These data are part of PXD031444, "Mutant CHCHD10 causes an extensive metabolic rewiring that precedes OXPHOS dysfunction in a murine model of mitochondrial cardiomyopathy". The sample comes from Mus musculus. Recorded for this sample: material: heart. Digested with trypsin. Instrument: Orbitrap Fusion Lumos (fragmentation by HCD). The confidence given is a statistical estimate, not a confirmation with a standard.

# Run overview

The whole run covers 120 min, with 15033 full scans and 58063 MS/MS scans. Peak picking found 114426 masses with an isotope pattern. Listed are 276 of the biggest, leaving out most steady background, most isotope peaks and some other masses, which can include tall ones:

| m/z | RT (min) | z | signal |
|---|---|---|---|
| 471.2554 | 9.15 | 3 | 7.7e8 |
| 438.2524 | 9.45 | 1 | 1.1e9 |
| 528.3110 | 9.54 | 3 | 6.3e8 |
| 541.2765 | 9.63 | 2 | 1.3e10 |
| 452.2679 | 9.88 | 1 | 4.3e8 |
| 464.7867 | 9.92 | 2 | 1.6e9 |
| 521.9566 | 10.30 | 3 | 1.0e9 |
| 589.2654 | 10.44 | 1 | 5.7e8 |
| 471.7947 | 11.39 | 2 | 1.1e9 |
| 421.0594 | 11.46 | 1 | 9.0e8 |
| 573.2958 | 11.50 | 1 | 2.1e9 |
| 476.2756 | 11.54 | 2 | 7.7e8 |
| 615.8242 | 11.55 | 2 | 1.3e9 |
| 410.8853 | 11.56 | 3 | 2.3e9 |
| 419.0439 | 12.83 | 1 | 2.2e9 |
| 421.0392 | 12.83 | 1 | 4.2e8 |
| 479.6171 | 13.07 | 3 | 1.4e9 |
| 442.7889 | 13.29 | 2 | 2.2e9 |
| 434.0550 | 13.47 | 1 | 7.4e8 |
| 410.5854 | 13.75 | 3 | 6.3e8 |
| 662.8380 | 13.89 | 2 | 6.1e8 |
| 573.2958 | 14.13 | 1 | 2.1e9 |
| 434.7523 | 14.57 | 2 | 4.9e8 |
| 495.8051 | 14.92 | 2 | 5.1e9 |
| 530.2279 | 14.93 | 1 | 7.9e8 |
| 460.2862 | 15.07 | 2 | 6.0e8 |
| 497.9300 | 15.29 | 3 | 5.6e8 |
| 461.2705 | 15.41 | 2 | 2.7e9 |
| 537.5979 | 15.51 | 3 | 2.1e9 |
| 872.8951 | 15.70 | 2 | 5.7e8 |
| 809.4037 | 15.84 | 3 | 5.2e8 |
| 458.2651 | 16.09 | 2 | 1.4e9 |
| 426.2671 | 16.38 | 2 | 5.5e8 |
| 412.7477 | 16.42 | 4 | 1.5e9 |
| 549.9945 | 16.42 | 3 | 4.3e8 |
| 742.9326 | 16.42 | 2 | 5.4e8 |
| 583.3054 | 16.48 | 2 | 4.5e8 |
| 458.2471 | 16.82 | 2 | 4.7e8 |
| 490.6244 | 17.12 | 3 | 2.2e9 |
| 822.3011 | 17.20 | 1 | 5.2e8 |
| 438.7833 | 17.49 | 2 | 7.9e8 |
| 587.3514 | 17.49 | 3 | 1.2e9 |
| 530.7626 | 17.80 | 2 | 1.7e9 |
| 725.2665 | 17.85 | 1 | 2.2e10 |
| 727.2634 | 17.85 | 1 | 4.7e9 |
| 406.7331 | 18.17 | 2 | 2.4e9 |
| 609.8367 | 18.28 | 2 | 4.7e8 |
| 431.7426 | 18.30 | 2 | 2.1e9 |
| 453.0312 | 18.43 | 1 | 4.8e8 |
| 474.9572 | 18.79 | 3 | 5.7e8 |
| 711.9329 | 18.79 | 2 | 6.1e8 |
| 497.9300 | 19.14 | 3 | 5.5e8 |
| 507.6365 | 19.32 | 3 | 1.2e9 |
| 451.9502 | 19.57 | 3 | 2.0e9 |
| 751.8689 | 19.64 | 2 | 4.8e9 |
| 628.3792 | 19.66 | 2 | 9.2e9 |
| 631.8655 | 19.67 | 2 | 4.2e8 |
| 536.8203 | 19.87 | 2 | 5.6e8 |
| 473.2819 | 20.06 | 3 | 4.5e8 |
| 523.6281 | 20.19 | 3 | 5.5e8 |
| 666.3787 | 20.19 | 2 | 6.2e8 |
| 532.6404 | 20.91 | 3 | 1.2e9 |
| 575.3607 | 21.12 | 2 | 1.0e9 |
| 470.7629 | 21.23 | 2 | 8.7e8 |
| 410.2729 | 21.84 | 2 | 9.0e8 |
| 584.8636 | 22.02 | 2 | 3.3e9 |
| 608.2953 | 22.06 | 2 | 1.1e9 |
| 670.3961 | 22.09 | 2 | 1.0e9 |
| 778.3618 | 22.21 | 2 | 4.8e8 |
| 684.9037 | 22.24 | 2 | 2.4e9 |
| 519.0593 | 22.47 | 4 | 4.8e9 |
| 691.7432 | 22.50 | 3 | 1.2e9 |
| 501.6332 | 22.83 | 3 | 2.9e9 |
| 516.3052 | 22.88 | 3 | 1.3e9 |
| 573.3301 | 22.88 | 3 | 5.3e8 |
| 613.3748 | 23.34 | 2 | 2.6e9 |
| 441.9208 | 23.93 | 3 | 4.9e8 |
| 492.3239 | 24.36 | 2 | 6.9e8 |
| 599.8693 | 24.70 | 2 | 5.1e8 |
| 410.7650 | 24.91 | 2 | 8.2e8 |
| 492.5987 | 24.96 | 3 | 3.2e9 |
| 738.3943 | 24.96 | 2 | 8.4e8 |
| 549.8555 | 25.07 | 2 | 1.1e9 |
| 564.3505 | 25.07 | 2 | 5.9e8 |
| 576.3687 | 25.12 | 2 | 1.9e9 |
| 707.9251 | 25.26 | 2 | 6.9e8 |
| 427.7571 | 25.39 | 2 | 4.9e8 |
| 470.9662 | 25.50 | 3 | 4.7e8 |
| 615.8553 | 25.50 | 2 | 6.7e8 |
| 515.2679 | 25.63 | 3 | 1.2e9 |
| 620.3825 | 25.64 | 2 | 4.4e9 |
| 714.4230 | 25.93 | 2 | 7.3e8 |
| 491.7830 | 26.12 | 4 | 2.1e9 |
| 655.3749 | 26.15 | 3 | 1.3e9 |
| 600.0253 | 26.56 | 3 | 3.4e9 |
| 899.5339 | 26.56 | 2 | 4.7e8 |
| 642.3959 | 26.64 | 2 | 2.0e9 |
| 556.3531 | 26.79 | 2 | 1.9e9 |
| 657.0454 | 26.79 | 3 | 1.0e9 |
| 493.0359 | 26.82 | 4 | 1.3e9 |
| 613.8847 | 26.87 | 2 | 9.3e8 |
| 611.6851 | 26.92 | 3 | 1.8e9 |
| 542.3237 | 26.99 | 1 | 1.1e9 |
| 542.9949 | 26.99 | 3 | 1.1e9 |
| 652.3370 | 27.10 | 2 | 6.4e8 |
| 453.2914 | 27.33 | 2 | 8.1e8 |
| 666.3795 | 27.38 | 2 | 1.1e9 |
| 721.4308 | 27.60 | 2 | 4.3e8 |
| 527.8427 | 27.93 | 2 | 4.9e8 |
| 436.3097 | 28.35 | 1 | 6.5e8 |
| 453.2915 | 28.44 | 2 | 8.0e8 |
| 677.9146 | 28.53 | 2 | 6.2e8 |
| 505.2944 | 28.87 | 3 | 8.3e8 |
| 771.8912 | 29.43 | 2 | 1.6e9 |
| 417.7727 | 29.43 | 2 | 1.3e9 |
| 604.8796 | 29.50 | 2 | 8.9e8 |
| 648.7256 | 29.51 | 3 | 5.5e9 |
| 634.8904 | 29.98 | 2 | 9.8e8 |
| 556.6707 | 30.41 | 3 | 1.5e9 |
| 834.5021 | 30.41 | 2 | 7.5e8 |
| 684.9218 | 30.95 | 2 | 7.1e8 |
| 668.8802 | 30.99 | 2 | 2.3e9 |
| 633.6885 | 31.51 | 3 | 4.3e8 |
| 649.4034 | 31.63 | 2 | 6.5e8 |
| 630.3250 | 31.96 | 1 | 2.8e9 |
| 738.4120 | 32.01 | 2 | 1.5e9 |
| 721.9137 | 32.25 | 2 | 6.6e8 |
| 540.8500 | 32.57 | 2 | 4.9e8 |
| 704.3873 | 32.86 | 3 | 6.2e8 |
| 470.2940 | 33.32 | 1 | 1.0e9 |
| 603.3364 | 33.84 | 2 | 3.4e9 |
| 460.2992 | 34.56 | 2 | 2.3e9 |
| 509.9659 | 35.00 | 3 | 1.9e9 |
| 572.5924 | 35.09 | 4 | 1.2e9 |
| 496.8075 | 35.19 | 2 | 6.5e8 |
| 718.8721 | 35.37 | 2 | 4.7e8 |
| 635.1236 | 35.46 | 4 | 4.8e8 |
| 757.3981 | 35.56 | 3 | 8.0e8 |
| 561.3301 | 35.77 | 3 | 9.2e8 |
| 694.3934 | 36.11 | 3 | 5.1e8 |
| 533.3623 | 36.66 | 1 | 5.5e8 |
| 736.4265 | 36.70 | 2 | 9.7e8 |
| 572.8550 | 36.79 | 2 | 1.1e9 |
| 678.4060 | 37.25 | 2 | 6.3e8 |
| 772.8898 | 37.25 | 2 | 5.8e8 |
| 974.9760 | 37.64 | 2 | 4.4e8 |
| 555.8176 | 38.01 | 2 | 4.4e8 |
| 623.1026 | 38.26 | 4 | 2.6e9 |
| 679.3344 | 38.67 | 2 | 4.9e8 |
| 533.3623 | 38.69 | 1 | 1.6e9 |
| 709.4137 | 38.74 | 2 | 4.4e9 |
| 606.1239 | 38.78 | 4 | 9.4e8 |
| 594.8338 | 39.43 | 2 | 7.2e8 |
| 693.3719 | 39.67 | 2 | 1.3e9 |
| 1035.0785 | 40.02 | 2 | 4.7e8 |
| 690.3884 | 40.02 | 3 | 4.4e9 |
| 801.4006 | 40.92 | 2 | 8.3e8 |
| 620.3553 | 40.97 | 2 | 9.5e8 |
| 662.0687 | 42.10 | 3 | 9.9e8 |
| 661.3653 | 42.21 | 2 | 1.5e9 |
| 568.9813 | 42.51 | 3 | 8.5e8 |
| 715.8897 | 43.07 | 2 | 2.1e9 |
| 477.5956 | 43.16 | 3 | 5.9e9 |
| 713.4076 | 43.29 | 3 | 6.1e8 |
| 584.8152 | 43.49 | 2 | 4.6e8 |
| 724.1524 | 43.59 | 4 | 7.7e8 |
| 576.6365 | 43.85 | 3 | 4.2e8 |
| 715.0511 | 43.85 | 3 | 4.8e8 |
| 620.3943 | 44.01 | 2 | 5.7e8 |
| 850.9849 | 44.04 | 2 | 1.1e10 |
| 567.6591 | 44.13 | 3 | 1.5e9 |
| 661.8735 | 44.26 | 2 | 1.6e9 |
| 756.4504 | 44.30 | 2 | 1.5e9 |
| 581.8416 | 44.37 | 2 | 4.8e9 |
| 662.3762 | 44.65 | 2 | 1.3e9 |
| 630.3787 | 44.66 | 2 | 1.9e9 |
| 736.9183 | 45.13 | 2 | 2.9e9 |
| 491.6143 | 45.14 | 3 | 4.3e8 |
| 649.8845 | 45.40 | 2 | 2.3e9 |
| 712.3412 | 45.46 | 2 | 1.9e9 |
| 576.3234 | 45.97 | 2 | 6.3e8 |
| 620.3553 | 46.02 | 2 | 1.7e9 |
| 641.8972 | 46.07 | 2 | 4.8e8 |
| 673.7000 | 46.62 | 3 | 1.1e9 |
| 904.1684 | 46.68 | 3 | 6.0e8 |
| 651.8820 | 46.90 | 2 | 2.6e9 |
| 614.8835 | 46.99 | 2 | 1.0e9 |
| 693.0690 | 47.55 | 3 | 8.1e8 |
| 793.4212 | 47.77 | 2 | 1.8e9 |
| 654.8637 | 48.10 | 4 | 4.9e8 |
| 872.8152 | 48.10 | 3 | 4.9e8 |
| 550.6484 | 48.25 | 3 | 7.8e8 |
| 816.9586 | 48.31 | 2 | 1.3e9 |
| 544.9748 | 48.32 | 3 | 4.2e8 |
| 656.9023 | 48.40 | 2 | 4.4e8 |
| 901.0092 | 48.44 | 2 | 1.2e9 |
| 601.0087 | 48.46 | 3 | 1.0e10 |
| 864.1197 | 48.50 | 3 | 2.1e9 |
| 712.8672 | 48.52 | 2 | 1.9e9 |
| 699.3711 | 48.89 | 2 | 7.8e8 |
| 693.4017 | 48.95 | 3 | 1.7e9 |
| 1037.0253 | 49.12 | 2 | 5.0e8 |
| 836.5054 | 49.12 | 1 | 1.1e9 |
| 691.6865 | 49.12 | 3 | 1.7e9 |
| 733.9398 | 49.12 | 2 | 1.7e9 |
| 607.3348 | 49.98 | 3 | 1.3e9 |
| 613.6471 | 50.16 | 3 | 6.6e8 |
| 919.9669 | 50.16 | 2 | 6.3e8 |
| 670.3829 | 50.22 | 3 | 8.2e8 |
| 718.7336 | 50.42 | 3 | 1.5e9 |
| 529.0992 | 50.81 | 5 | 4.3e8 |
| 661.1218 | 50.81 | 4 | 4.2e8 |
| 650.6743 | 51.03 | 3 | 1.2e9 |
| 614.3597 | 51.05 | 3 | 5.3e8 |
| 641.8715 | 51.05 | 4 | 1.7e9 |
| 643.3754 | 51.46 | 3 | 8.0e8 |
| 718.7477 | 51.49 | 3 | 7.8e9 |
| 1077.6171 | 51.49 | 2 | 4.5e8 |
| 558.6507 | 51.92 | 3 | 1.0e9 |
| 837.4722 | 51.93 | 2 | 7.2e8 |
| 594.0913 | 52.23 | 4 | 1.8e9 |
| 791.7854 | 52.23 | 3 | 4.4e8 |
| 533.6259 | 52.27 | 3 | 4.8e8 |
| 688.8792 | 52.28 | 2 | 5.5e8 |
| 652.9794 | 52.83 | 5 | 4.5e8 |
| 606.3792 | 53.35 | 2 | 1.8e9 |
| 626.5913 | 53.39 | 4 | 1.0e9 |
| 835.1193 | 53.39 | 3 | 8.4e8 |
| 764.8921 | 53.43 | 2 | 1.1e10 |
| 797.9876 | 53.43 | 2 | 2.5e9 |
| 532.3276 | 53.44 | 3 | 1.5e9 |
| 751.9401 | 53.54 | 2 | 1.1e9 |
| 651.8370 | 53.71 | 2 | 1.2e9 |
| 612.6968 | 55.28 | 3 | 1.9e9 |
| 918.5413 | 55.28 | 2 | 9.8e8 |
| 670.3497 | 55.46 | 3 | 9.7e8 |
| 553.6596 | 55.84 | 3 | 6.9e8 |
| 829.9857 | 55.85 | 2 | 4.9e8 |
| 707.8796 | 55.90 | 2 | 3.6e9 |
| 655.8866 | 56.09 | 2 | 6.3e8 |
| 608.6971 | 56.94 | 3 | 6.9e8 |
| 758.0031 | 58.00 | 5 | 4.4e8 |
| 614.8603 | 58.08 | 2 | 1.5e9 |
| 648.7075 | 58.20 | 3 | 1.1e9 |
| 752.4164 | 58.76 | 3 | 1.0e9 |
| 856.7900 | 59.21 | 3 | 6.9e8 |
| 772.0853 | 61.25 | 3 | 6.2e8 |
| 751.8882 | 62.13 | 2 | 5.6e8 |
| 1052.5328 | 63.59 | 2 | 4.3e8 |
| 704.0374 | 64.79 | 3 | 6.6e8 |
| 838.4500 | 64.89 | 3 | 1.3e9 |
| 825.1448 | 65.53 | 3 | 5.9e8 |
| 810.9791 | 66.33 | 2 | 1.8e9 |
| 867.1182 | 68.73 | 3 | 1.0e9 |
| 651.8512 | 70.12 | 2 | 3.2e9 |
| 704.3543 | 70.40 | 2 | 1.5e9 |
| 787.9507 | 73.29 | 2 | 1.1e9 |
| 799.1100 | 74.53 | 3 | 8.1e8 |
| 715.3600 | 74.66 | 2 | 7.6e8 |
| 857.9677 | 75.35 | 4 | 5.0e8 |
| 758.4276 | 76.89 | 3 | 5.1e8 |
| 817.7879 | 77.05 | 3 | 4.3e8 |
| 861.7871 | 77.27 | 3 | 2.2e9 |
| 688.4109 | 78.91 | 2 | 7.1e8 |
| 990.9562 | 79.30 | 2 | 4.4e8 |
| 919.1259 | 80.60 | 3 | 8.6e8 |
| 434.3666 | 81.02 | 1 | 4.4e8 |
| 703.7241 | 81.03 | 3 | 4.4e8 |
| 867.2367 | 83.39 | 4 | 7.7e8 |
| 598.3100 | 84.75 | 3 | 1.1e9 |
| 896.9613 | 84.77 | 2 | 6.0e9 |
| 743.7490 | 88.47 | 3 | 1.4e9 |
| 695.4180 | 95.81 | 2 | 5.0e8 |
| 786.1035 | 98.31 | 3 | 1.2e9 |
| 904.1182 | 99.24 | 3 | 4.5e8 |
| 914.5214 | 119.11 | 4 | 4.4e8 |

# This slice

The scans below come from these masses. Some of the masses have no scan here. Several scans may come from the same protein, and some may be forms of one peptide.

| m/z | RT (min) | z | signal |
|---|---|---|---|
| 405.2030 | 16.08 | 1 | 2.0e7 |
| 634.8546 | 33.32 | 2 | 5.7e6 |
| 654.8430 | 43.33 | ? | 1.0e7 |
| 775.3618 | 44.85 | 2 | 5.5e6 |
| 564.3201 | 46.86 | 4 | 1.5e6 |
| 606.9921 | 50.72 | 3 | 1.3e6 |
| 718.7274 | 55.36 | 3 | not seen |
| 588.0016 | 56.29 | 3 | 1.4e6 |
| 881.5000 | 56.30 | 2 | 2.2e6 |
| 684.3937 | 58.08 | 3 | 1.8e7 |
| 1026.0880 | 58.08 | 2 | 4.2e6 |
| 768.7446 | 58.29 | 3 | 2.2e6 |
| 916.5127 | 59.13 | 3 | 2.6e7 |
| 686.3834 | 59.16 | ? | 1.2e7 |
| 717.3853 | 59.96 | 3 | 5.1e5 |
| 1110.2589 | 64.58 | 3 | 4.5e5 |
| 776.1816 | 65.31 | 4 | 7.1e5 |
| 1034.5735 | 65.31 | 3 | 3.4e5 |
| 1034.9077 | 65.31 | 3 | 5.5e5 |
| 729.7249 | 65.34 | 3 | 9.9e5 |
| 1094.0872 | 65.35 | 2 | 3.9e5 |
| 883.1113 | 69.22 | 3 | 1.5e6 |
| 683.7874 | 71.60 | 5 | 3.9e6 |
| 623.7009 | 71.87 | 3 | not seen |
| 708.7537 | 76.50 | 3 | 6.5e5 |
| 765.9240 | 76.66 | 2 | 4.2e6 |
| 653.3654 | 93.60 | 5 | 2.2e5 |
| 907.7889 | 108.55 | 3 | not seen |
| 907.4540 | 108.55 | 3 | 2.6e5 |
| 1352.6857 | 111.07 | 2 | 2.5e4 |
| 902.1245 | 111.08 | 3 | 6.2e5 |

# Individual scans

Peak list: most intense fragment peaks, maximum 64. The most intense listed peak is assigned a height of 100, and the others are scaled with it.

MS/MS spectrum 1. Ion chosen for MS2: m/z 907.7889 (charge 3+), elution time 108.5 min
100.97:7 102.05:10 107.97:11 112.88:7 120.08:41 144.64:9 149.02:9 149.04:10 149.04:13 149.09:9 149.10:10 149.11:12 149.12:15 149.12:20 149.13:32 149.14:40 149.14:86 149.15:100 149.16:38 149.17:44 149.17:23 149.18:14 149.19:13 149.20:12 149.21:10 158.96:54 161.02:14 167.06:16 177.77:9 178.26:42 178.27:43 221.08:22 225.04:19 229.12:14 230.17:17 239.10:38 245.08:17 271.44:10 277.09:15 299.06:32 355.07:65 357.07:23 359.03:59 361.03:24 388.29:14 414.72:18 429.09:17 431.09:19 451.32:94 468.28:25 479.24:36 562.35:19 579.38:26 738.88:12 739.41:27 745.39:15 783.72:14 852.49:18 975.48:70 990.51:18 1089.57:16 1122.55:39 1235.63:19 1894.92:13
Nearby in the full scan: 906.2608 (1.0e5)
Identified fragments:
E immonium 102.05
F immonium 120.08
y1 451.32
b1 468.28
y2-NH3 562.35
y2 579.38
y3 739.41
b4 745.39
y4 852.49
b6 975.48
b7 1122.55
b8 1235.63
Peptide: (+304.21)-YYGGTEFIDELEM(+15.99)LC(+57.02)QK(+304.21) via the M+1 peak, 0.99

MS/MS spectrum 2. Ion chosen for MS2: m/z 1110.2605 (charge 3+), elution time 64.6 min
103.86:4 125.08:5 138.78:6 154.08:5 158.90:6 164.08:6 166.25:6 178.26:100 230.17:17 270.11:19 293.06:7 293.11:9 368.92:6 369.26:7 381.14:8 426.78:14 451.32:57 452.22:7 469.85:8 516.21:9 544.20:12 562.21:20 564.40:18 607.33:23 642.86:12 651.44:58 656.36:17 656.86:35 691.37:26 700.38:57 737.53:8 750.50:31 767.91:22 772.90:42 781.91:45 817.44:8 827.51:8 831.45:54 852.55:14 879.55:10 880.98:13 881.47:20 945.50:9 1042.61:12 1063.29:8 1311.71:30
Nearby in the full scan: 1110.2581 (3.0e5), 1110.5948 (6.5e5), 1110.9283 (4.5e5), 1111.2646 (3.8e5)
Identified fragments:
int. PGD 270.11
int. YE 293.11
b1^2 369.26
b2^2 426.78
y1 451.32
int. PGDYE 562.21
y2 564.40
b6^2 607.33
y3 651.44
y9^2 656.36
b7^2 656.86
b8-H2O^2 691.37
b8^2 700.38
b1 737.53
y4 750.50
b9-H2O^2 772.90
b9^2 781.91
b10^2 831.45
b2 852.55
y5 879.55
b11^2 880.98
b11^2 13C 881.47
y6 1042.61
y9 1311.71
Peptide: (+304.21)-K(+304.21)DGSC(+57.02)GVSYVVQEPGDYEVSIK(+304.21), 0.99

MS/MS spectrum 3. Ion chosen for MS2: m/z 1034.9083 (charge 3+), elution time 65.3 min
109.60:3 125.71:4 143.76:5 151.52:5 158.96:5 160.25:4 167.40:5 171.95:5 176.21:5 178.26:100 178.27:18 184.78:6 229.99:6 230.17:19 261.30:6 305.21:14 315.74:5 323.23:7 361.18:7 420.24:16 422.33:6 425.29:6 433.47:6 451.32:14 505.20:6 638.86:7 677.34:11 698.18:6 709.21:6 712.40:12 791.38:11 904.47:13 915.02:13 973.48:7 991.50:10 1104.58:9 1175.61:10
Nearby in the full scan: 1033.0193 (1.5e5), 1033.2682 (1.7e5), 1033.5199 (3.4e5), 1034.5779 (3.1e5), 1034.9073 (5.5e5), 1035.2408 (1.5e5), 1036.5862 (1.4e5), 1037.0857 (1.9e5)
Identified fragments:
tag ion 305.21
b1 420.24
y1 451.32
b4 677.34
y3 712.40
b6 791.38
b7 904.47
b8-H2O 973.48
b8 991.50
b9 1104.58
b10 1175.61
Peptide: (+304.21)-DAGEGGLSLAVEGPSK(+304.21)AEITC(+57.02)K(+304.21) via the M+1 peak, 0.90

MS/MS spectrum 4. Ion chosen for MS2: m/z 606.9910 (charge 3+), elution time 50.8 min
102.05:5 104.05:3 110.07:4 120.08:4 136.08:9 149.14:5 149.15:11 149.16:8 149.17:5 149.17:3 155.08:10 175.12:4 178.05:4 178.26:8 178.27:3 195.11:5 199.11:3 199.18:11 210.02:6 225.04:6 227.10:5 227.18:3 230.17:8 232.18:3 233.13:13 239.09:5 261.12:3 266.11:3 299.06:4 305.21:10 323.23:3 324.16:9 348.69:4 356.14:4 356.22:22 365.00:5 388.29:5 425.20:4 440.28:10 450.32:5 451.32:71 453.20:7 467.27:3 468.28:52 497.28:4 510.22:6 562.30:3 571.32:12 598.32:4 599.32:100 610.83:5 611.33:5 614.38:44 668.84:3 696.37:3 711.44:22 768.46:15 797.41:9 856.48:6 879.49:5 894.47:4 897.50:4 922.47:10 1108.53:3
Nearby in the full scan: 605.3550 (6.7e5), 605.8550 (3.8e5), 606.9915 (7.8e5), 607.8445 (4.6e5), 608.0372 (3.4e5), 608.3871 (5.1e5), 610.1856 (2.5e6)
Identified fragments:
E immonium 102.05
M immonium 104.05
Y immonium 136.08
int. GP 155.08
int. PP 195.11
int. PE-CO 199.11
int. PE 227.10
int. PY-CO 233.13
int. PY 261.12
tag ion 305.21
int. PPE 324.16
int. PEE 356.14
y3^2 356.22
a1 440.28
y1 451.32
int. PPEE 453.20
b1 468.28
int. PPEEG 510.22
y7^2 562.30
a2 571.32
b2 599.32
y8^2 610.83
y8^2 13C 611.33
y2 614.38
b3 696.37
y3 711.44
y4 768.46
y5-H2O 879.49
a5 894.47
y5 897.50
b5 922.47
b7 1108.53
Peptide: (+304.21)-YMPPEEGPYK(+304.21), 0.99

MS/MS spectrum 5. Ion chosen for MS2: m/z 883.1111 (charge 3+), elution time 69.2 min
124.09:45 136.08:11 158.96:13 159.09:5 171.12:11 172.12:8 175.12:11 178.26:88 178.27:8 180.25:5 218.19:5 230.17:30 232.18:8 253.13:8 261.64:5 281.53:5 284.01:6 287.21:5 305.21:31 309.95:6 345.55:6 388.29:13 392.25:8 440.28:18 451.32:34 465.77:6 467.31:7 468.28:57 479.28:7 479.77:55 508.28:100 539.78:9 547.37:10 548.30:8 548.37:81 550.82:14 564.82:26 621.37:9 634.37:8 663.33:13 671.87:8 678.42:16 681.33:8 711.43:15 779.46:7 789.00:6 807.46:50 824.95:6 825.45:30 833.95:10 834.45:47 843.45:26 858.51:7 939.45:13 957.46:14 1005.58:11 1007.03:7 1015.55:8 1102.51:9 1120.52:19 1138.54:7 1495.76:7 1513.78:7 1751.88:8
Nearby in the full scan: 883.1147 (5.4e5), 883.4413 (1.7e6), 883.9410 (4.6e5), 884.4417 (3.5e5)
Identified fragments: no ion series assigned
Peptide: not identified

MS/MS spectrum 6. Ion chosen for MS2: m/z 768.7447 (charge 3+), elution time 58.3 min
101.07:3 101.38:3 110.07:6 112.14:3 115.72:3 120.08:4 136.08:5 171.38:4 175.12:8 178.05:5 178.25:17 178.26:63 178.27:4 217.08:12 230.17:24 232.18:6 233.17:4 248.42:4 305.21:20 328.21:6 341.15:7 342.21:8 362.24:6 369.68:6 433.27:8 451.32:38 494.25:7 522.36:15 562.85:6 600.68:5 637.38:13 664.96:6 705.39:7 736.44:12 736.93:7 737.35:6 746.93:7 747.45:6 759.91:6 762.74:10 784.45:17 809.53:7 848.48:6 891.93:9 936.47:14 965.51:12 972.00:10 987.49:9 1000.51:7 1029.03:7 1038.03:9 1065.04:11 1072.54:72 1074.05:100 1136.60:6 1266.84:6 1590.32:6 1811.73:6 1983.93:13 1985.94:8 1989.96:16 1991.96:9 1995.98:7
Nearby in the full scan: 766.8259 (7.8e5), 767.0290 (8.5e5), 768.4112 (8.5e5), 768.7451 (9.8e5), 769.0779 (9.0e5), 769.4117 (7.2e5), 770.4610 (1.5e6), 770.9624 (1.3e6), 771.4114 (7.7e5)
Identified fragments:
tag ion 305.21
b1 362.24
b2 433.27
y1 451.32
y6^2 494.25
y2 522.36
b6 705.39
precursor-H2O^3 762.74
y16^2 936.47
y17^2 972.00
y6 987.49
Peptide: (+304.21)-GAGTGGLGLTVEGPC(+57.02)EAK(+304.21) plus a sodium ion in place of a proton (+21.982 Da), site not determined, 0.40

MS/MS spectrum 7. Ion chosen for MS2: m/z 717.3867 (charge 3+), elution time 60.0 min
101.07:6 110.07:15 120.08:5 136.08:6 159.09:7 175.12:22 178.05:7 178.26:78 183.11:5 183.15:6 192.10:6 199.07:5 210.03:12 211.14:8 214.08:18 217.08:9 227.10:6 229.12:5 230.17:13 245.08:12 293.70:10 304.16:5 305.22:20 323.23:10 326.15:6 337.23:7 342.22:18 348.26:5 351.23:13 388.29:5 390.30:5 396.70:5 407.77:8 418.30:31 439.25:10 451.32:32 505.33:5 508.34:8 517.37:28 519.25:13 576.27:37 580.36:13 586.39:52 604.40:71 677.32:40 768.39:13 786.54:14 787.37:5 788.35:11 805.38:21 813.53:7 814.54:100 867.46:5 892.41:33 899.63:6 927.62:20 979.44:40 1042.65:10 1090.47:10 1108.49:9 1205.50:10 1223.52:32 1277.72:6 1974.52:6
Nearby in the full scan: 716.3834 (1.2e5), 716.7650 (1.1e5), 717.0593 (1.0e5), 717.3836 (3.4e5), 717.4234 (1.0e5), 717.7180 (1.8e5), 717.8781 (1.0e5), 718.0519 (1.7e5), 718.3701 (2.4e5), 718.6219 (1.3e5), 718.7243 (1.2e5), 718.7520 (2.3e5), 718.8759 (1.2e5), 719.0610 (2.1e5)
Identified fragments:
Q immonium 101.07
y1 175.12
int. PL-CO 183.15
int. ES-H2O 199.07
int. PL 211.14
int. ES 217.08
int. ID 229.12
int. DE 245.08
y2 304.16
tag ion 305.22
a1 390.30
b1 418.30
int. PLID 439.25
b2 517.37
y5 519.25
y6 576.27
b3-H2O 586.39
b3 604.40
y7 677.32
a5 786.54
y8-H2O 787.37
y8-NH3 788.35
y8 805.38
b5 814.54
y9 892.41
a6 899.63
b6 927.62
y10 979.44
b7 1042.65
y11-H2O 1090.47
y11 1108.49
y12-H2O 1205.50
y12 1223.52
Peptide: (+304.21)-IVSPLIDESSQTGGTGQ(+0.98)R, 0.90

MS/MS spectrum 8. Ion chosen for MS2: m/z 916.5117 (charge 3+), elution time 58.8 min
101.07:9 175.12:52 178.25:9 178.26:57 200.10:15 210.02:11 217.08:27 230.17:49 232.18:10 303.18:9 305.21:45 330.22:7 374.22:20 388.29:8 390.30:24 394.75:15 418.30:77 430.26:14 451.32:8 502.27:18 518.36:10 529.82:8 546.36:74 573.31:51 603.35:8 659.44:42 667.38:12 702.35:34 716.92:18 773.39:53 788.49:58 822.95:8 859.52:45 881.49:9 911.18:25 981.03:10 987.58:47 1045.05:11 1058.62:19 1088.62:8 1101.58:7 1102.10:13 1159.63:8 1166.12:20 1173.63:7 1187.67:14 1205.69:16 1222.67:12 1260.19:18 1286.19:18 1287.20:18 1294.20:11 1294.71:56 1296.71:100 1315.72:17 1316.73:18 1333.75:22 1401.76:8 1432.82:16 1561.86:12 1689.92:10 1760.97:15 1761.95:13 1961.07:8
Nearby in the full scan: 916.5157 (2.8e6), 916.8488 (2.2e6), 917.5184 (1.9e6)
Identified fragments:
Q immonium 101.07
y1 175.12
int. AQ 200.10
y2 303.18
tag ion 305.21
y3 374.22
a1 390.30
b1 418.30
y4 502.27
a2 518.36
b2 546.36
y5 573.31
y8^2 603.35
b3 659.44
y9^2 667.38
y6 702.35
y10^2 716.92
y7 773.39
b4 788.49
b5 859.52
b6 987.58
y16^2 1045.05
b7 1058.62
b16^2 1187.67
y8 1205.69
b9 1315.72
y9-NH3 1316.73
y9 1333.75
y10 1432.82
y11 1561.86
y12 1689.92
y13 1760.97
Peptide: (+304.21)-LQLEAQAQEVQK(+304.21)AEAQAQR, 0.90

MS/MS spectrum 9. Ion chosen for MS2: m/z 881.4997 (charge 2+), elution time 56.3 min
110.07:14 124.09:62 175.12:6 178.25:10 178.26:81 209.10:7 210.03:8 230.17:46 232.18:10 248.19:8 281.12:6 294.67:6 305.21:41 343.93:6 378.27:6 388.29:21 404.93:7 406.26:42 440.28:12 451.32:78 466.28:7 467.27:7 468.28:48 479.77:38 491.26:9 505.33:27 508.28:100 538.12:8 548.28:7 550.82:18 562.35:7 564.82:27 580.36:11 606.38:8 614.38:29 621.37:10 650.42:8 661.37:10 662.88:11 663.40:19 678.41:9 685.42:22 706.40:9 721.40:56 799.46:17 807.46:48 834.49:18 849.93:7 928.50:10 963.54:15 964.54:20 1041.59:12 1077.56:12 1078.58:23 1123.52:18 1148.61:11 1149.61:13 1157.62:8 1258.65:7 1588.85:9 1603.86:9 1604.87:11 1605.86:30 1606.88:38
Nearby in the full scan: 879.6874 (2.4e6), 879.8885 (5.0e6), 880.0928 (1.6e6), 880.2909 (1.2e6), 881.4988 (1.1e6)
Identified fragments:
tag ion 305.21
a1 378.27
b1 406.26
y1 451.32
b2 505.33
b3 606.38
y2 614.38
y3 685.42
b4 721.40
y4 799.46
b5 834.49
y5 928.50
b6 963.54
y6 1041.59
b7 1077.56
b8 1148.61
b8 13C 1149.61
Peptide: (+304.21)-TVTDLENAYK(+304.21), 0.99

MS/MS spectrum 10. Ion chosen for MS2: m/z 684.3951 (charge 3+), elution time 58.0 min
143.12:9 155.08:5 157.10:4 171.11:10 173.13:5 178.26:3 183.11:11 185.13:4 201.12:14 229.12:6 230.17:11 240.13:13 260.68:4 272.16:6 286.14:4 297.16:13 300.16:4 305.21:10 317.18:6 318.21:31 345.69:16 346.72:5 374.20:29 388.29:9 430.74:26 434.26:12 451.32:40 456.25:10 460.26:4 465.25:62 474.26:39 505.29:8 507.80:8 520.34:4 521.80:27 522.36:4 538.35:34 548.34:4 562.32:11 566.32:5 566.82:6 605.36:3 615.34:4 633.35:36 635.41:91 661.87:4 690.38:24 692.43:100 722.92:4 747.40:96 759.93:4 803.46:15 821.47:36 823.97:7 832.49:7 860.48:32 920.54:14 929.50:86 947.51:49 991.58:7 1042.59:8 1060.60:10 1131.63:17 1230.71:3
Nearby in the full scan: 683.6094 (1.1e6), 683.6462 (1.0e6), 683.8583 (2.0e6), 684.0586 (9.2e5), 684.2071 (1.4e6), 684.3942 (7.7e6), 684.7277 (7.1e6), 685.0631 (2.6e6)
Identified fragments:
int. GL-CO 143.12
int. GP 155.08
int. GL 171.11
int. LS-CO 173.13
int. LS-H2O 183.11
int. IA 185.13
int. LS 201.12
int. VE 229.12
y2-H2O^2 260.68
int. SIA 272.16
int. VEG 286.14
int. AVE 300.16
tag ion 305.21
y3^2 318.21
y4^2 346.72
b1 434.26
y1 451.32
b2 505.29
y2-H2O 520.34
y2 538.35
b3 562.32
a4 605.36
b4-H2O 615.34
b4 633.35
y3 635.41
b5 690.38
y4 692.43
b6 747.40
y5-H2O 803.46
y5 821.47
a7 832.49
b7 860.48
y6 920.54
b8-H2O 929.50
b8 947.51
y7 991.58
b9-H2O 1042.59
b9 1060.60
b10 1131.63
b11 1230.71
Peptide: (+304.21)-EAGAGGLSIAVEGPSK(+304.21), 0.99

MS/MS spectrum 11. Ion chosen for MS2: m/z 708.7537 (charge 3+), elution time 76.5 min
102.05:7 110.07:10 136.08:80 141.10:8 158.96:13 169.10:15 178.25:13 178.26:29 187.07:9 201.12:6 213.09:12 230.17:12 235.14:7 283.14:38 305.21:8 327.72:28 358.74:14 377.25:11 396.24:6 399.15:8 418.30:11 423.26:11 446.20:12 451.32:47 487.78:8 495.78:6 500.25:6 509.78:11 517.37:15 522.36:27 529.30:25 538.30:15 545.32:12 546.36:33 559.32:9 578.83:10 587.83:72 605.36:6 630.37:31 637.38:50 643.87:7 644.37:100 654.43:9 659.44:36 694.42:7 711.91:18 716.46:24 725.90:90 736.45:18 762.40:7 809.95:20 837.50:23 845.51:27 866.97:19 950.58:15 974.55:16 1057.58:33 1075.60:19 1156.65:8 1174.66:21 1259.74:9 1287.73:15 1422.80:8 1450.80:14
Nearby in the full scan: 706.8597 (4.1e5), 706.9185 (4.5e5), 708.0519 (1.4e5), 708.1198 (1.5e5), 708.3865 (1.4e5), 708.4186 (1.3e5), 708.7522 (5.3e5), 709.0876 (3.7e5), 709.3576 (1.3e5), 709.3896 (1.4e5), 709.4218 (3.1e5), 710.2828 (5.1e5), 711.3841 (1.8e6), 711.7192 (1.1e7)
Identified fragments:
E immonium 102.05
tag ion 305.21
b1 418.30
y1 451.32
y2 522.36
b2 546.36
y3 637.38
b3 659.44
b4 716.46
y4 736.45
y5 837.50
b5 845.51
y6 950.58
b6 974.55
b7-H2O 1057.58
b7 1075.60
b8-H2O 1156.65
b8 1174.66
Peptide: (+304.21)-IQIGEETVITVDAK(+304.21), 0.99

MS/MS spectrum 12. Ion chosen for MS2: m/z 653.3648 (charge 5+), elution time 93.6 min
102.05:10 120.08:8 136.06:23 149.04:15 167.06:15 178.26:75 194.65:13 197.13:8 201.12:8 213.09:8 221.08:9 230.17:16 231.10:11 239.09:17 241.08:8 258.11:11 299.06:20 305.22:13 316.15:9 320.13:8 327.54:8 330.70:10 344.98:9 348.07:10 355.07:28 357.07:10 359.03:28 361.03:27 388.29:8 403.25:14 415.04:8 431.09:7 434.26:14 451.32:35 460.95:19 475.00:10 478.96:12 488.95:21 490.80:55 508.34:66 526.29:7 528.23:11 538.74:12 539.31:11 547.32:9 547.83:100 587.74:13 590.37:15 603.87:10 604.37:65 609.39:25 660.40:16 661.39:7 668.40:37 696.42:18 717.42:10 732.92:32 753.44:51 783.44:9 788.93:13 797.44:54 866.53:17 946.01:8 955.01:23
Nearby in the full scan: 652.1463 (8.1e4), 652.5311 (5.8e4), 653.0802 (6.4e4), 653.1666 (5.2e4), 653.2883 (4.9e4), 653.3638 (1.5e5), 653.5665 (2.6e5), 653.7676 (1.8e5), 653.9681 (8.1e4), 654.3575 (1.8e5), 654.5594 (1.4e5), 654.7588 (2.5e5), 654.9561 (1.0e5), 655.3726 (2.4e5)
Identified fragments:
E immonium 102.05
int. IS 201.12
int. QE 258.11
tag ion 305.22
int. ISD 316.15
b1 434.26
y1 451.32
b3^2 490.80
y2 508.34
b4-NH3^2 539.31
b4^2 547.83
b5^2 604.37
b6^2 668.40
b7^2 732.92
b8-NH3^2 788.93
b8^2 797.44
b11-H2O^2 946.01
b11^2 955.01
Peptide: (+304.21)-ENK(+304.21)NLQEEISDLTDQVSLSGK(+304.21) via the M+3 peak, 0.98

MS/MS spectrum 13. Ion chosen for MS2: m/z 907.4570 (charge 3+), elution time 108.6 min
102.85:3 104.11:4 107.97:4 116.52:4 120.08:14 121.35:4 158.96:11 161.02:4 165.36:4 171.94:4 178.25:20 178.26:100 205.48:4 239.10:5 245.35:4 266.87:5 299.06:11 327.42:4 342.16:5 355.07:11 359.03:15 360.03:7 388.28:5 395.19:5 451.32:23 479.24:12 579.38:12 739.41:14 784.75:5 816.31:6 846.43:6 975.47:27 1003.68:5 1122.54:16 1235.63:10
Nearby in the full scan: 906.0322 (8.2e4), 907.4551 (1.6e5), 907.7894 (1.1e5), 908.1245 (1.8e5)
Identified fragments:
F immonium 120.08
y1 451.32
y2 579.38
y3 739.41
b5 846.43
b6 975.47
b7 1122.54
b8 1235.63
Peptide: (+304.21)-YYGGTEFIDELEM(+15.99)LC(+57.02)QK(+304.21), 0.90

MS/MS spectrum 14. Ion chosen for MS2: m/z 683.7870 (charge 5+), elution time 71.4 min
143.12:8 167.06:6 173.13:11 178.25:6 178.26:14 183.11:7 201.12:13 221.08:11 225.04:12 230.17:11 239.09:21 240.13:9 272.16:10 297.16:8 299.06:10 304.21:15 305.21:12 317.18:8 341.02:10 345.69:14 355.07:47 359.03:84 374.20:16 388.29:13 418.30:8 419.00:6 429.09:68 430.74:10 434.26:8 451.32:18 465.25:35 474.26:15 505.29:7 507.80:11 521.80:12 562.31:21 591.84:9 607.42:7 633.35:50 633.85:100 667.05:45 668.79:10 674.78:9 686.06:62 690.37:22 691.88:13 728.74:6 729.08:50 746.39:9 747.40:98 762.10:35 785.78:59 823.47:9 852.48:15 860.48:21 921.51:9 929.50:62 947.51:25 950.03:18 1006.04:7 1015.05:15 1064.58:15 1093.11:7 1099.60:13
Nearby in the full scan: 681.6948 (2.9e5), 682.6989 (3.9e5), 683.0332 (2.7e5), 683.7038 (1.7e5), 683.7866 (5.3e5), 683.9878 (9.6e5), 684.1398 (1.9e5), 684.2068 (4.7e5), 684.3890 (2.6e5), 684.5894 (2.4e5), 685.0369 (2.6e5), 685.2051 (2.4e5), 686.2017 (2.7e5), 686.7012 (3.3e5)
Against scan 10, this peptide measures about 1363.74 Da heavier. Shared peaks include scan 10's b2, b3, b4, b5, b6, b7, b8 and y1.
Identified fragments:
int. LS-CO 173.13
int. LS-H2O 183.11
int. LS 201.12
int. SIA 272.16
y2^2 304.21
tag ion 305.21
b1 434.26
y1 451.32
b2 505.29
b3 562.31
y7^2 591.84
y2 607.42
b4 633.35
y12^3 667.05
y13^3 686.06
b5 690.37
y9^2 691.88
y14^3 729.08
b6 747.40
y15^3 762.10
y16^3 785.78
y17^3 823.47
y18^3 852.48
b7 860.48
b8-H2O 929.50
b8 947.51
y14^2 1093.11
Peptide: (+304.21)-EAGAGGLSIAVEGPSK(+304.21)AEIAFEDRK(+304.21), 0.99

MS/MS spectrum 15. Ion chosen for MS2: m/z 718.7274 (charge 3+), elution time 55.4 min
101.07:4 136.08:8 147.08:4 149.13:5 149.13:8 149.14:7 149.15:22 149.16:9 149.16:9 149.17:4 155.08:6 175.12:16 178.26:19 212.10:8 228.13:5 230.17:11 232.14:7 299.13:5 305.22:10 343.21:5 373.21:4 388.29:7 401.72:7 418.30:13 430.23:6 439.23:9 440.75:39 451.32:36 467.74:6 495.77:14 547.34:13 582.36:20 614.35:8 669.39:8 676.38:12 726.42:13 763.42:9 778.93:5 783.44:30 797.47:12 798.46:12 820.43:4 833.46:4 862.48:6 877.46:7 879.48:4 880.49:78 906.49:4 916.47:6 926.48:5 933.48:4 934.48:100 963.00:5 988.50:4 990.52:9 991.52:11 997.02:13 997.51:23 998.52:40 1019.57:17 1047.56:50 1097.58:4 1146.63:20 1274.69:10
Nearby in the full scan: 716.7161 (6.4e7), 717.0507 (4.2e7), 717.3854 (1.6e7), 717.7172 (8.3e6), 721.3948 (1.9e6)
Identified fragments:
Q immonium 101.07
int. PG 155.08
int. PGG 212.10
int. VQ 228.13
int. PGGS 299.13
tag ion 305.22
b1 418.30
y6^2 440.75
y1 451.32
y7-H2O^2 495.77
b2 547.34
y2 582.36
y3 669.39
b3 676.38
y4 726.42
b4 763.42
y5 783.44
b5 820.43
y6-H2O 862.48
b6 877.46
y6 880.49
a7 906.49
b7-H2O 916.47
b7 934.48
y7-NH3 991.52
a8 1019.57
b8 1047.56
b9 1146.63
b10 1274.69
Peptide: (+304.21)-LEESGGGLVQPGGSMK(+304.21), 0.85; or (+304.21)-IEESGGGLVQPGGSMK(+304.21), 0.10

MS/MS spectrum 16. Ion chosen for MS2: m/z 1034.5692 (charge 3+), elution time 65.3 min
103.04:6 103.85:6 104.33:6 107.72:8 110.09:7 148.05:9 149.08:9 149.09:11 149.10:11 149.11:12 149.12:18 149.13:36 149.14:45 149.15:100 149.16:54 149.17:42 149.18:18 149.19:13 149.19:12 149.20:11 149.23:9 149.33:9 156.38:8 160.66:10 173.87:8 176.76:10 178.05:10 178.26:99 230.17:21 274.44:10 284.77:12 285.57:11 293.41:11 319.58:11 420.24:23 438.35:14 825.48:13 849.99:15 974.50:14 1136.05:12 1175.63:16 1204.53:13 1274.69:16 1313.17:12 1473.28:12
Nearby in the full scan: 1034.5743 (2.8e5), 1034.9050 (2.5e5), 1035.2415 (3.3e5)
Identified fragments:
b1 420.24
y4 825.48
y10^2 849.99
b10 1175.63
b11 1274.69
Peptide: (+304.21)-DAGEGGLSLAVEGPSK(+304.21)AEITC(+57.02)K(+304.21), 0.60

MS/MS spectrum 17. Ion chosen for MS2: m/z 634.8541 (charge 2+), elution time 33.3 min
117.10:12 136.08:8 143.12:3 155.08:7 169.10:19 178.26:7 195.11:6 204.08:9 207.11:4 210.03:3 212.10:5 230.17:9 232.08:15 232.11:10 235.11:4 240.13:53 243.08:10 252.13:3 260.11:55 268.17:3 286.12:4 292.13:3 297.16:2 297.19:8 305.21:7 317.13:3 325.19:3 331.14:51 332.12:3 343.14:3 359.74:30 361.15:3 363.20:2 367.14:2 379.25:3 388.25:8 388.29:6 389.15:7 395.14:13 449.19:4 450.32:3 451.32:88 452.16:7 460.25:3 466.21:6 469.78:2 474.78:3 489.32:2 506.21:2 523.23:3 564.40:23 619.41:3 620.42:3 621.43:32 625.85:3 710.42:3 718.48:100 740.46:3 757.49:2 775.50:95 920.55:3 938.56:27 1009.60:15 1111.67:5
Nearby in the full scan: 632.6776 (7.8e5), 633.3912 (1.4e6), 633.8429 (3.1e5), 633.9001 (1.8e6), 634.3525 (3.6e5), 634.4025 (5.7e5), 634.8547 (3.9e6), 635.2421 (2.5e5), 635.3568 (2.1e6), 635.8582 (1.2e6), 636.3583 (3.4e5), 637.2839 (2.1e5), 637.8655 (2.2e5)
Identified fragments:
Y immonium 136.08
int. GP 155.08
int. C(+57.02)A-CO 204.08
int. AY-CO 207.11
int. GPG 212.10
int. C(+57.02)A 232.08
a2 232.11
int. AY 235.11
b2 260.11
int. PGL 268.17
int. AYG 292.13
tag ion 305.21
int. GPGL 325.19
b3 331.14
y4^2 359.74
y5^2 388.25
int. C(+57.02)AY 395.14
y1 451.32
int. C(+57.02)AYG 452.16
y6^2 469.78
y2 564.40
y3 621.43
precursor-H2O^2 625.85
y4 718.48
y5 775.50
y6 938.56
y7 1009.60
Peptide: VC(+57.02)AYGPGLK(+304.21), 0.99

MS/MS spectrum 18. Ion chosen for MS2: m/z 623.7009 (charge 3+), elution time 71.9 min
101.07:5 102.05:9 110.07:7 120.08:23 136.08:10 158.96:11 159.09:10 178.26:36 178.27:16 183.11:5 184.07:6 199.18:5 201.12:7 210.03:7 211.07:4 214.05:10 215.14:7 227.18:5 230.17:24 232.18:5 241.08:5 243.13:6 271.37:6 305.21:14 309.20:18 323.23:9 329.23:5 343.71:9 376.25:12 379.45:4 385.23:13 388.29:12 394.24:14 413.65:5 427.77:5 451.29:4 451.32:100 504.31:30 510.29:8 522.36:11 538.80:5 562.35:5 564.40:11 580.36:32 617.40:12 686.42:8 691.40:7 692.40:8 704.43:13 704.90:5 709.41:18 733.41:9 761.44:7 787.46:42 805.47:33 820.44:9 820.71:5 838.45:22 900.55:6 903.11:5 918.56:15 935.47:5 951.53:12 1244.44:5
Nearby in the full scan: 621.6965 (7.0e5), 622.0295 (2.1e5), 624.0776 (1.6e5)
Identified fragments:
Q immonium 101.07
E immonium 102.05
int. LS-H2O 183.11
int. IL-CO 199.18
int. LS 201.12
int. TI 215.14
int. IL 227.18
int. LE 243.13
tag ion 305.21
b1 376.25
y1 451.32
b2 504.31
y2-H2O 562.35
y2 580.36
b3 617.40
b4-H2O 686.42
y3-H2O 691.40
b4 704.43
y3 709.41
b5-H2O 787.46
b5 805.47
y4-H2O 820.44
y4 838.45
b6-H2O 900.55
b6 918.56
y5 951.53
Peptide: (+304.21)-AQLSTILEEEK(+304.21), 0.99

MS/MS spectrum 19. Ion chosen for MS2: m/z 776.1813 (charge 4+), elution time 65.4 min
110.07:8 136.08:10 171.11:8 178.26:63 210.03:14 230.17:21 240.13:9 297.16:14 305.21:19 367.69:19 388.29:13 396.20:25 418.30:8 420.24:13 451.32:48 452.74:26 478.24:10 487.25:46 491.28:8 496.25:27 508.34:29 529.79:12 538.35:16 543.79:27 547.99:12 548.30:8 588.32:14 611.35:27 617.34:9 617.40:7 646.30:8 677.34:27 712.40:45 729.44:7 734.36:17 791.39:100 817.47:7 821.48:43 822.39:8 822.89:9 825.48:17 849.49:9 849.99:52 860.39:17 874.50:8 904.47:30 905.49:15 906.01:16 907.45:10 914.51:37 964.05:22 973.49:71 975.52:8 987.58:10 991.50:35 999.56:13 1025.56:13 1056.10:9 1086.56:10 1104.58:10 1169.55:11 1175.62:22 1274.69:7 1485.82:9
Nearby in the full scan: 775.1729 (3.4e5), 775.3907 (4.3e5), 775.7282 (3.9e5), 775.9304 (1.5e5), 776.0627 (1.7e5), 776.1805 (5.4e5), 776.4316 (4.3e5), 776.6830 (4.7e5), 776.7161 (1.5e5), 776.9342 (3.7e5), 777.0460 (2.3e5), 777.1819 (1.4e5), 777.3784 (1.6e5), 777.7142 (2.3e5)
Identified fragments:
int. GL 171.11
tag ion 305.21
b1 420.24
y1 451.32
b2 491.28
y9^3 547.99
b3 548.30
y2 611.35
int. PSK(+304.21) 617.40
b4 677.34
y3 712.40
y7^2 729.44
b5 734.36
b6 791.39
int. PSK(+304.21)AE 817.47
y9^2 821.48
y4 825.48
y10^2 849.99
b7 904.47
y11^2 914.51
y12^2 964.05
b8-H2O 973.49
b8 991.50
y13^2 999.56
y6 1025.56
y14^2 1056.10
b9 1104.58
b10 1175.62
b11 1274.69
Peptide: (+304.21)-DAGEGGLSLAVEGPSK(+304.21)AEITC(+57.02)K(+304.21), 0.99

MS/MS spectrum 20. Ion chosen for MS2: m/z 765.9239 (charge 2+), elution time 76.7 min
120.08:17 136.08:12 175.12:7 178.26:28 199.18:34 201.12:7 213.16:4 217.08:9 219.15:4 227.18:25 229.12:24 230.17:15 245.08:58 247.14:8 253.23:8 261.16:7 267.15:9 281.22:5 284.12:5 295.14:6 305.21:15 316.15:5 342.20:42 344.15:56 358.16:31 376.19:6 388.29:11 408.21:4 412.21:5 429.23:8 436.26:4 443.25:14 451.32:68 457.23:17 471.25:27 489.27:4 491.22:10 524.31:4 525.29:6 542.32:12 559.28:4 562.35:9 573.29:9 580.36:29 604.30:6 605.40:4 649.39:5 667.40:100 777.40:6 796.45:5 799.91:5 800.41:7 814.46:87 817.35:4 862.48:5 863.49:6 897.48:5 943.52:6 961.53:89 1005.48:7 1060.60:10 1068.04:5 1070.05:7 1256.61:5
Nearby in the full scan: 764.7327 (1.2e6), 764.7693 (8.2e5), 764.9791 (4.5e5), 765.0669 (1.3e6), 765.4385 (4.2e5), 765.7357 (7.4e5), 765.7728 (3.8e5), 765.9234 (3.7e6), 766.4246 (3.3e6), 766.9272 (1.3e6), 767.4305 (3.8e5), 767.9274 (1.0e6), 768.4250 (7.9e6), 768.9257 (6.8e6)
Identified fragments:
F immonium 120.08
a2 199.18
int. LD-CO 201.12
int. SE 217.08
int. VF-CO 219.15
b2 227.18
int. LD 229.12
int. DE 245.08
int. VF 247.14
int. FF-CO 267.15
int. FF 295.14
tag ion 305.21
b3 342.20
int. DEV 344.15
int. LDE 358.16
int. EVF 376.19
a4 443.25
y1 451.32
int. LDEV 457.23
b4 471.25
int. DEVF 491.22
y2-H2O 562.35
y2 580.36
y3-H2O 649.39
y3 667.40
y4-H2O 796.45
y4 814.46
y5-H2O 943.52
y5 961.53
y6 1060.60
Peptide: LLDEVFFSEK(+304.21), 0.99

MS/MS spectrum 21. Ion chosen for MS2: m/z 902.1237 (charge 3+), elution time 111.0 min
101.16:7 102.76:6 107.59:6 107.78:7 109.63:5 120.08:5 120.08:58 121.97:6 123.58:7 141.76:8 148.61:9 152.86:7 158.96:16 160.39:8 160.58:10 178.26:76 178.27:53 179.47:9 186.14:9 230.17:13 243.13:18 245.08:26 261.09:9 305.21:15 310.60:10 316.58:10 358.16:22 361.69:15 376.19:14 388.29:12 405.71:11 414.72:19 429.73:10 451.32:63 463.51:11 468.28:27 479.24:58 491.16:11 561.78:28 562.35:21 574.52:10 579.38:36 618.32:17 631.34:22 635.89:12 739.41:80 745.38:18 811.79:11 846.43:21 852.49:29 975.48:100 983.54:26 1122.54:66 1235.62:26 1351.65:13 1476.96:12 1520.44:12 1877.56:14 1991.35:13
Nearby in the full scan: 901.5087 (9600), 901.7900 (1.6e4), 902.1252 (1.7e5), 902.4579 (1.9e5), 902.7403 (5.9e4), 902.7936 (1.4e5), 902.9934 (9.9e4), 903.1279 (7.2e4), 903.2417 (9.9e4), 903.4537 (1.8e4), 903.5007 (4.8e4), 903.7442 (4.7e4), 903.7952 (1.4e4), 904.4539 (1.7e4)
Relative to scan 13, this peptide measures about 16.00 Da lighter. Shared peaks include that scan's b5, b6, b7, b8, y1, y2 and y3.
Identified fragments:
F immonium 120.08
int. EL 243.13
int. DE 245.08
int. EM 261.09
tag ion 305.21
int. IDE 358.16
y3-NH3^2 361.69
int. FID 376.19
y1 451.32
b1 468.28
y2-NH3 562.35
y2 579.38
b2 631.34
y3 739.41
b4 745.38
b5 846.43
y4 852.49
b6 975.48
y5 983.54
b7 1122.54
b8 1235.62
Peptide: (+304.21)-YYGGTEFIDELEMLC(+57.02)QK(+304.21), 0.99

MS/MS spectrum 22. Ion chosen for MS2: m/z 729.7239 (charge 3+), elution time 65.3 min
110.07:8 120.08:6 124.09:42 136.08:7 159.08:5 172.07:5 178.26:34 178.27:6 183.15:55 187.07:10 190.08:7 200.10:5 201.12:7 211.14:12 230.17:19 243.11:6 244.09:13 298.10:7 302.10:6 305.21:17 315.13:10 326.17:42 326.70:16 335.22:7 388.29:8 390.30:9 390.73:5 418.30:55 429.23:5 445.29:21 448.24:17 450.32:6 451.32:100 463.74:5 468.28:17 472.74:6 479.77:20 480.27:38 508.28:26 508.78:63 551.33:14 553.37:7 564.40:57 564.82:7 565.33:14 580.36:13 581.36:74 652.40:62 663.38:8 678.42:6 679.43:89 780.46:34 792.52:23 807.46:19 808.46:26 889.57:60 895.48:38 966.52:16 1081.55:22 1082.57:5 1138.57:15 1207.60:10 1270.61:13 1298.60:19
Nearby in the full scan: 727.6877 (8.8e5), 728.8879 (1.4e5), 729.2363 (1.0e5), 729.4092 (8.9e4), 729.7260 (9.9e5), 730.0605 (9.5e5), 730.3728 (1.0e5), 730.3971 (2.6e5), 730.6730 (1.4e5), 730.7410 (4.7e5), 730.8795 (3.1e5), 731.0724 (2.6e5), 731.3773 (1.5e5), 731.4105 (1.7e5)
Identified fragments:
Y immonium 136.08
int. DA-CO 159.08
int. PI-CO 183.15
int. DA 187.07
int. AQ 200.10
int. PI 211.14
int. QD 244.09
int. DAD 302.10
tag ion 305.21
int. AQD 315.13
int. PID 326.17
a1 390.30
b1 418.30
y5^2 445.29
y1 451.32
a2 553.37
y2 564.40
b2 581.36
b3 652.40
y3 679.43
b4 780.46
y4 792.52
y5 889.57
b5 895.48
b6 966.52
b7 1081.55
b8 1138.57
a9 1270.61
b9 1298.60
Peptide: (+304.21)-LYAQDADGC(+57.02)PIDIK(+304.21), 0.99

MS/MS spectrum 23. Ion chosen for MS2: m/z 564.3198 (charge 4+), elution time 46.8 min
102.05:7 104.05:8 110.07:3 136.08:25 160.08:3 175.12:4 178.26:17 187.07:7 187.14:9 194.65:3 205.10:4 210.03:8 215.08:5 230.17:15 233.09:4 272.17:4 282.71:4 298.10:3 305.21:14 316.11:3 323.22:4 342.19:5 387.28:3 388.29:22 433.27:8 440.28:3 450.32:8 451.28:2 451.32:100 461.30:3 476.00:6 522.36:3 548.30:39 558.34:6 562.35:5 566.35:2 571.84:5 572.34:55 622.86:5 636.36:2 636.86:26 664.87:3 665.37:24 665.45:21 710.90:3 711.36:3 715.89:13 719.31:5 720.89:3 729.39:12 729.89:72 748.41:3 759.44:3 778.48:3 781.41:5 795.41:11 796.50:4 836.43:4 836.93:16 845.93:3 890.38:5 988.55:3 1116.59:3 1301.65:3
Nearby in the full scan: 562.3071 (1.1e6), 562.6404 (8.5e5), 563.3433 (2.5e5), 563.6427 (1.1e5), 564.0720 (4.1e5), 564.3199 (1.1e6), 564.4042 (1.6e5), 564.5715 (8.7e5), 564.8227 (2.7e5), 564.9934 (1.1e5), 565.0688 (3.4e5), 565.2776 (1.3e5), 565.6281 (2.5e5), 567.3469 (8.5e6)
Identified fragments:
E immonium 102.05
M immonium 104.05
Y immonium 136.08
int. EG 187.07
int. MT-CO 205.10
int. MT-H2O 215.08
int. MT 233.09
y2^2 282.71
int. EGE-H2O 298.10
tag ion 305.21
int. EGE 316.11
b1 433.27
y1 451.32
b2 548.30
int. K(+304.21)E 562.35
b4^2 572.34
b5^2 636.86
b6^2 665.37
y3 665.45
b3 711.36
b7-H2O^2 720.89
b7^2 729.89
int. K(+304.21)EGE 748.41
y4-H2O 778.48
b8^2 795.41
y4 796.50
b9-H2O^2 836.93
b9^2 845.93
Peptide: (+304.21)-QDYK(+304.21)EGEMTLK(+304.21), 0.99

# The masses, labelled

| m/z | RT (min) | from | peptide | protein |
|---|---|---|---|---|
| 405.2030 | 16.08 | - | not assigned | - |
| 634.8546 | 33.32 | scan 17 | VC(+57.02)AYGPGLK(+304.21) | Flnc |
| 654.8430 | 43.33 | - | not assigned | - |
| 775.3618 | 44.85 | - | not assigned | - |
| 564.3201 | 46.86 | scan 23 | (+304.21)-QDYK(+304.21)EGEMTLK(+304.21) | Psma4 |
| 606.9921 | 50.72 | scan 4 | (+304.21)-YMPPEEGPYK(+304.21) | Flnc |
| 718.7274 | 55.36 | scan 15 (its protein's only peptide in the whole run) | (+304.21)-LEESGGGLVQPGGSMK(+304.21) | Igh (rests on one peptide) |
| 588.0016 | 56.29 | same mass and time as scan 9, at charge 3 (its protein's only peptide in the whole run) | (+304.21)-TVTDLENAYK(+304.21) | Hexb (rests on one peptide) |
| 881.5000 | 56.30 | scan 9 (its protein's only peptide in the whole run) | (+304.21)-TVTDLENAYK(+304.21) | Hexb (rests on one peptide) |
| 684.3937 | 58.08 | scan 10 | (+304.21)-EAGAGGLSIAVEGPSK(+304.21) | Flnc (or a close relative) |
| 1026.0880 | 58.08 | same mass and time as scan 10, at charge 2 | (+304.21)-EAGAGGLSIAVEGPSK(+304.21) | Flnc (or a close relative) |
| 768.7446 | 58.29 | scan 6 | (+304.21)-GAGTGGLGLTVEGPC(+57.02)EAK(+304.21) with a sodium ion in place of a proton (+21.982 Da); the site is not settled (only a guess) | Flnc (or a close relative), if the peptide is right |
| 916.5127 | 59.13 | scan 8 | (+304.21)-LQLEAQAQEVQK(+304.21)AEAQAQR | Mrps26 |
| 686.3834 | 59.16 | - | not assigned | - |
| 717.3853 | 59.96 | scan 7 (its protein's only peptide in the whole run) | (+304.21)-IVSPLIDESSQTGGTGQ(+0.98)R | Pde1c (rests on one peptide) |
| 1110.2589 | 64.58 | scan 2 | (+304.21)-K(+304.21)DGSC(+57.02)GVSYVVQEPGDYEVSIK(+304.21) | Flnc |
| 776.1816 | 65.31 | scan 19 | (+304.21)-DAGEGGLSLAVEGPSK(+304.21)AEITC(+57.02)K(+304.21) | Flnc |
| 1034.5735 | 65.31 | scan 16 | (+304.21)-DAGEGGLSLAVEGPSK(+304.21)AEITC(+57.02)K(+304.21) (uncertain) | Flnc, if the peptide is right |
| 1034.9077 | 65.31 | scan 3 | (+304.21)-DAGEGGLSLAVEGPSK(+304.21)AEITC(+57.02)K(+304.21) via the M+1 peak | Flnc |
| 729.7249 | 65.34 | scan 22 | (+304.21)-LYAQDADGC(+57.02)PIDIK(+304.21) | Flnc |
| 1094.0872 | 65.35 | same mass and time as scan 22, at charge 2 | (+304.21)-LYAQDADGC(+57.02)PIDIK(+304.21) | Flnc |
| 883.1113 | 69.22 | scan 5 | not assigned | - |
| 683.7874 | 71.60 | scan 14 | (+304.21)-EAGAGGLSIAVEGPSK(+304.21)AEIAFEDRK(+304.21) | Flnc |
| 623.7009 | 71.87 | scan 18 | (+304.21)-AQLSTILEEEK(+304.21) | Ptk2 |
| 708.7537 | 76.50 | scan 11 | (+304.21)-IQIGEETVITVDAK(+304.21) | Flnc |
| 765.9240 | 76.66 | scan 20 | LLDEVFFSEK(+304.21) | Psma4 |
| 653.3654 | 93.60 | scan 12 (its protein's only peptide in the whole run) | (+304.21)-ENK(+304.21)NLQEEISDLTDQVSLSGK(+304.21) via the M+3 peak | Myh7b (rests on one peptide) |
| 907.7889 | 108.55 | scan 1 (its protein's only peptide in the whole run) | (+304.21)-YYGGTEFIDELEM(+15.99)LC(+57.02)QK(+304.21) via the M+1 peak | Shmt1 (rests on one peptide) |
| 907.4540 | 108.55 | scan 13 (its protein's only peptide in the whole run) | (+304.21)-YYGGTEFIDELEM(+15.99)LC(+57.02)QK(+304.21) | Shmt1 (rests on one peptide) |
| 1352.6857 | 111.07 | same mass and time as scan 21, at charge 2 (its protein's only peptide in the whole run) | (+304.21)-YYGGTEFIDELEMLC(+57.02)QK(+304.21) | Shmt1 (rests on one peptide) |
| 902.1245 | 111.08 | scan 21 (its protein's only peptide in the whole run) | (+304.21)-YYGGTEFIDELEMLC(+57.02)QK(+304.21) | Shmt1 (rests on one peptide) |

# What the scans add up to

- Scans 2, 3, 4, 10, 11, 14, 17, 19 and 22: 8 peptides of Filamin-C (Flnc, Q8VHX6). These scans cover residues 705-718, 1029-1038, 1066-1074, 1659-1672, 1887-1908 and 2342-2387 of its 2726 residues. 1 of the peptides could also come from a close relative. Scans 6 and 16 may belong here too.
- Scans 20 and 23: 2 peptides of Proteasome subunit alpha type-4 (Psma4, Q9R1P0). These scans cover residues 55-64 and 177-187 of its 261 residues.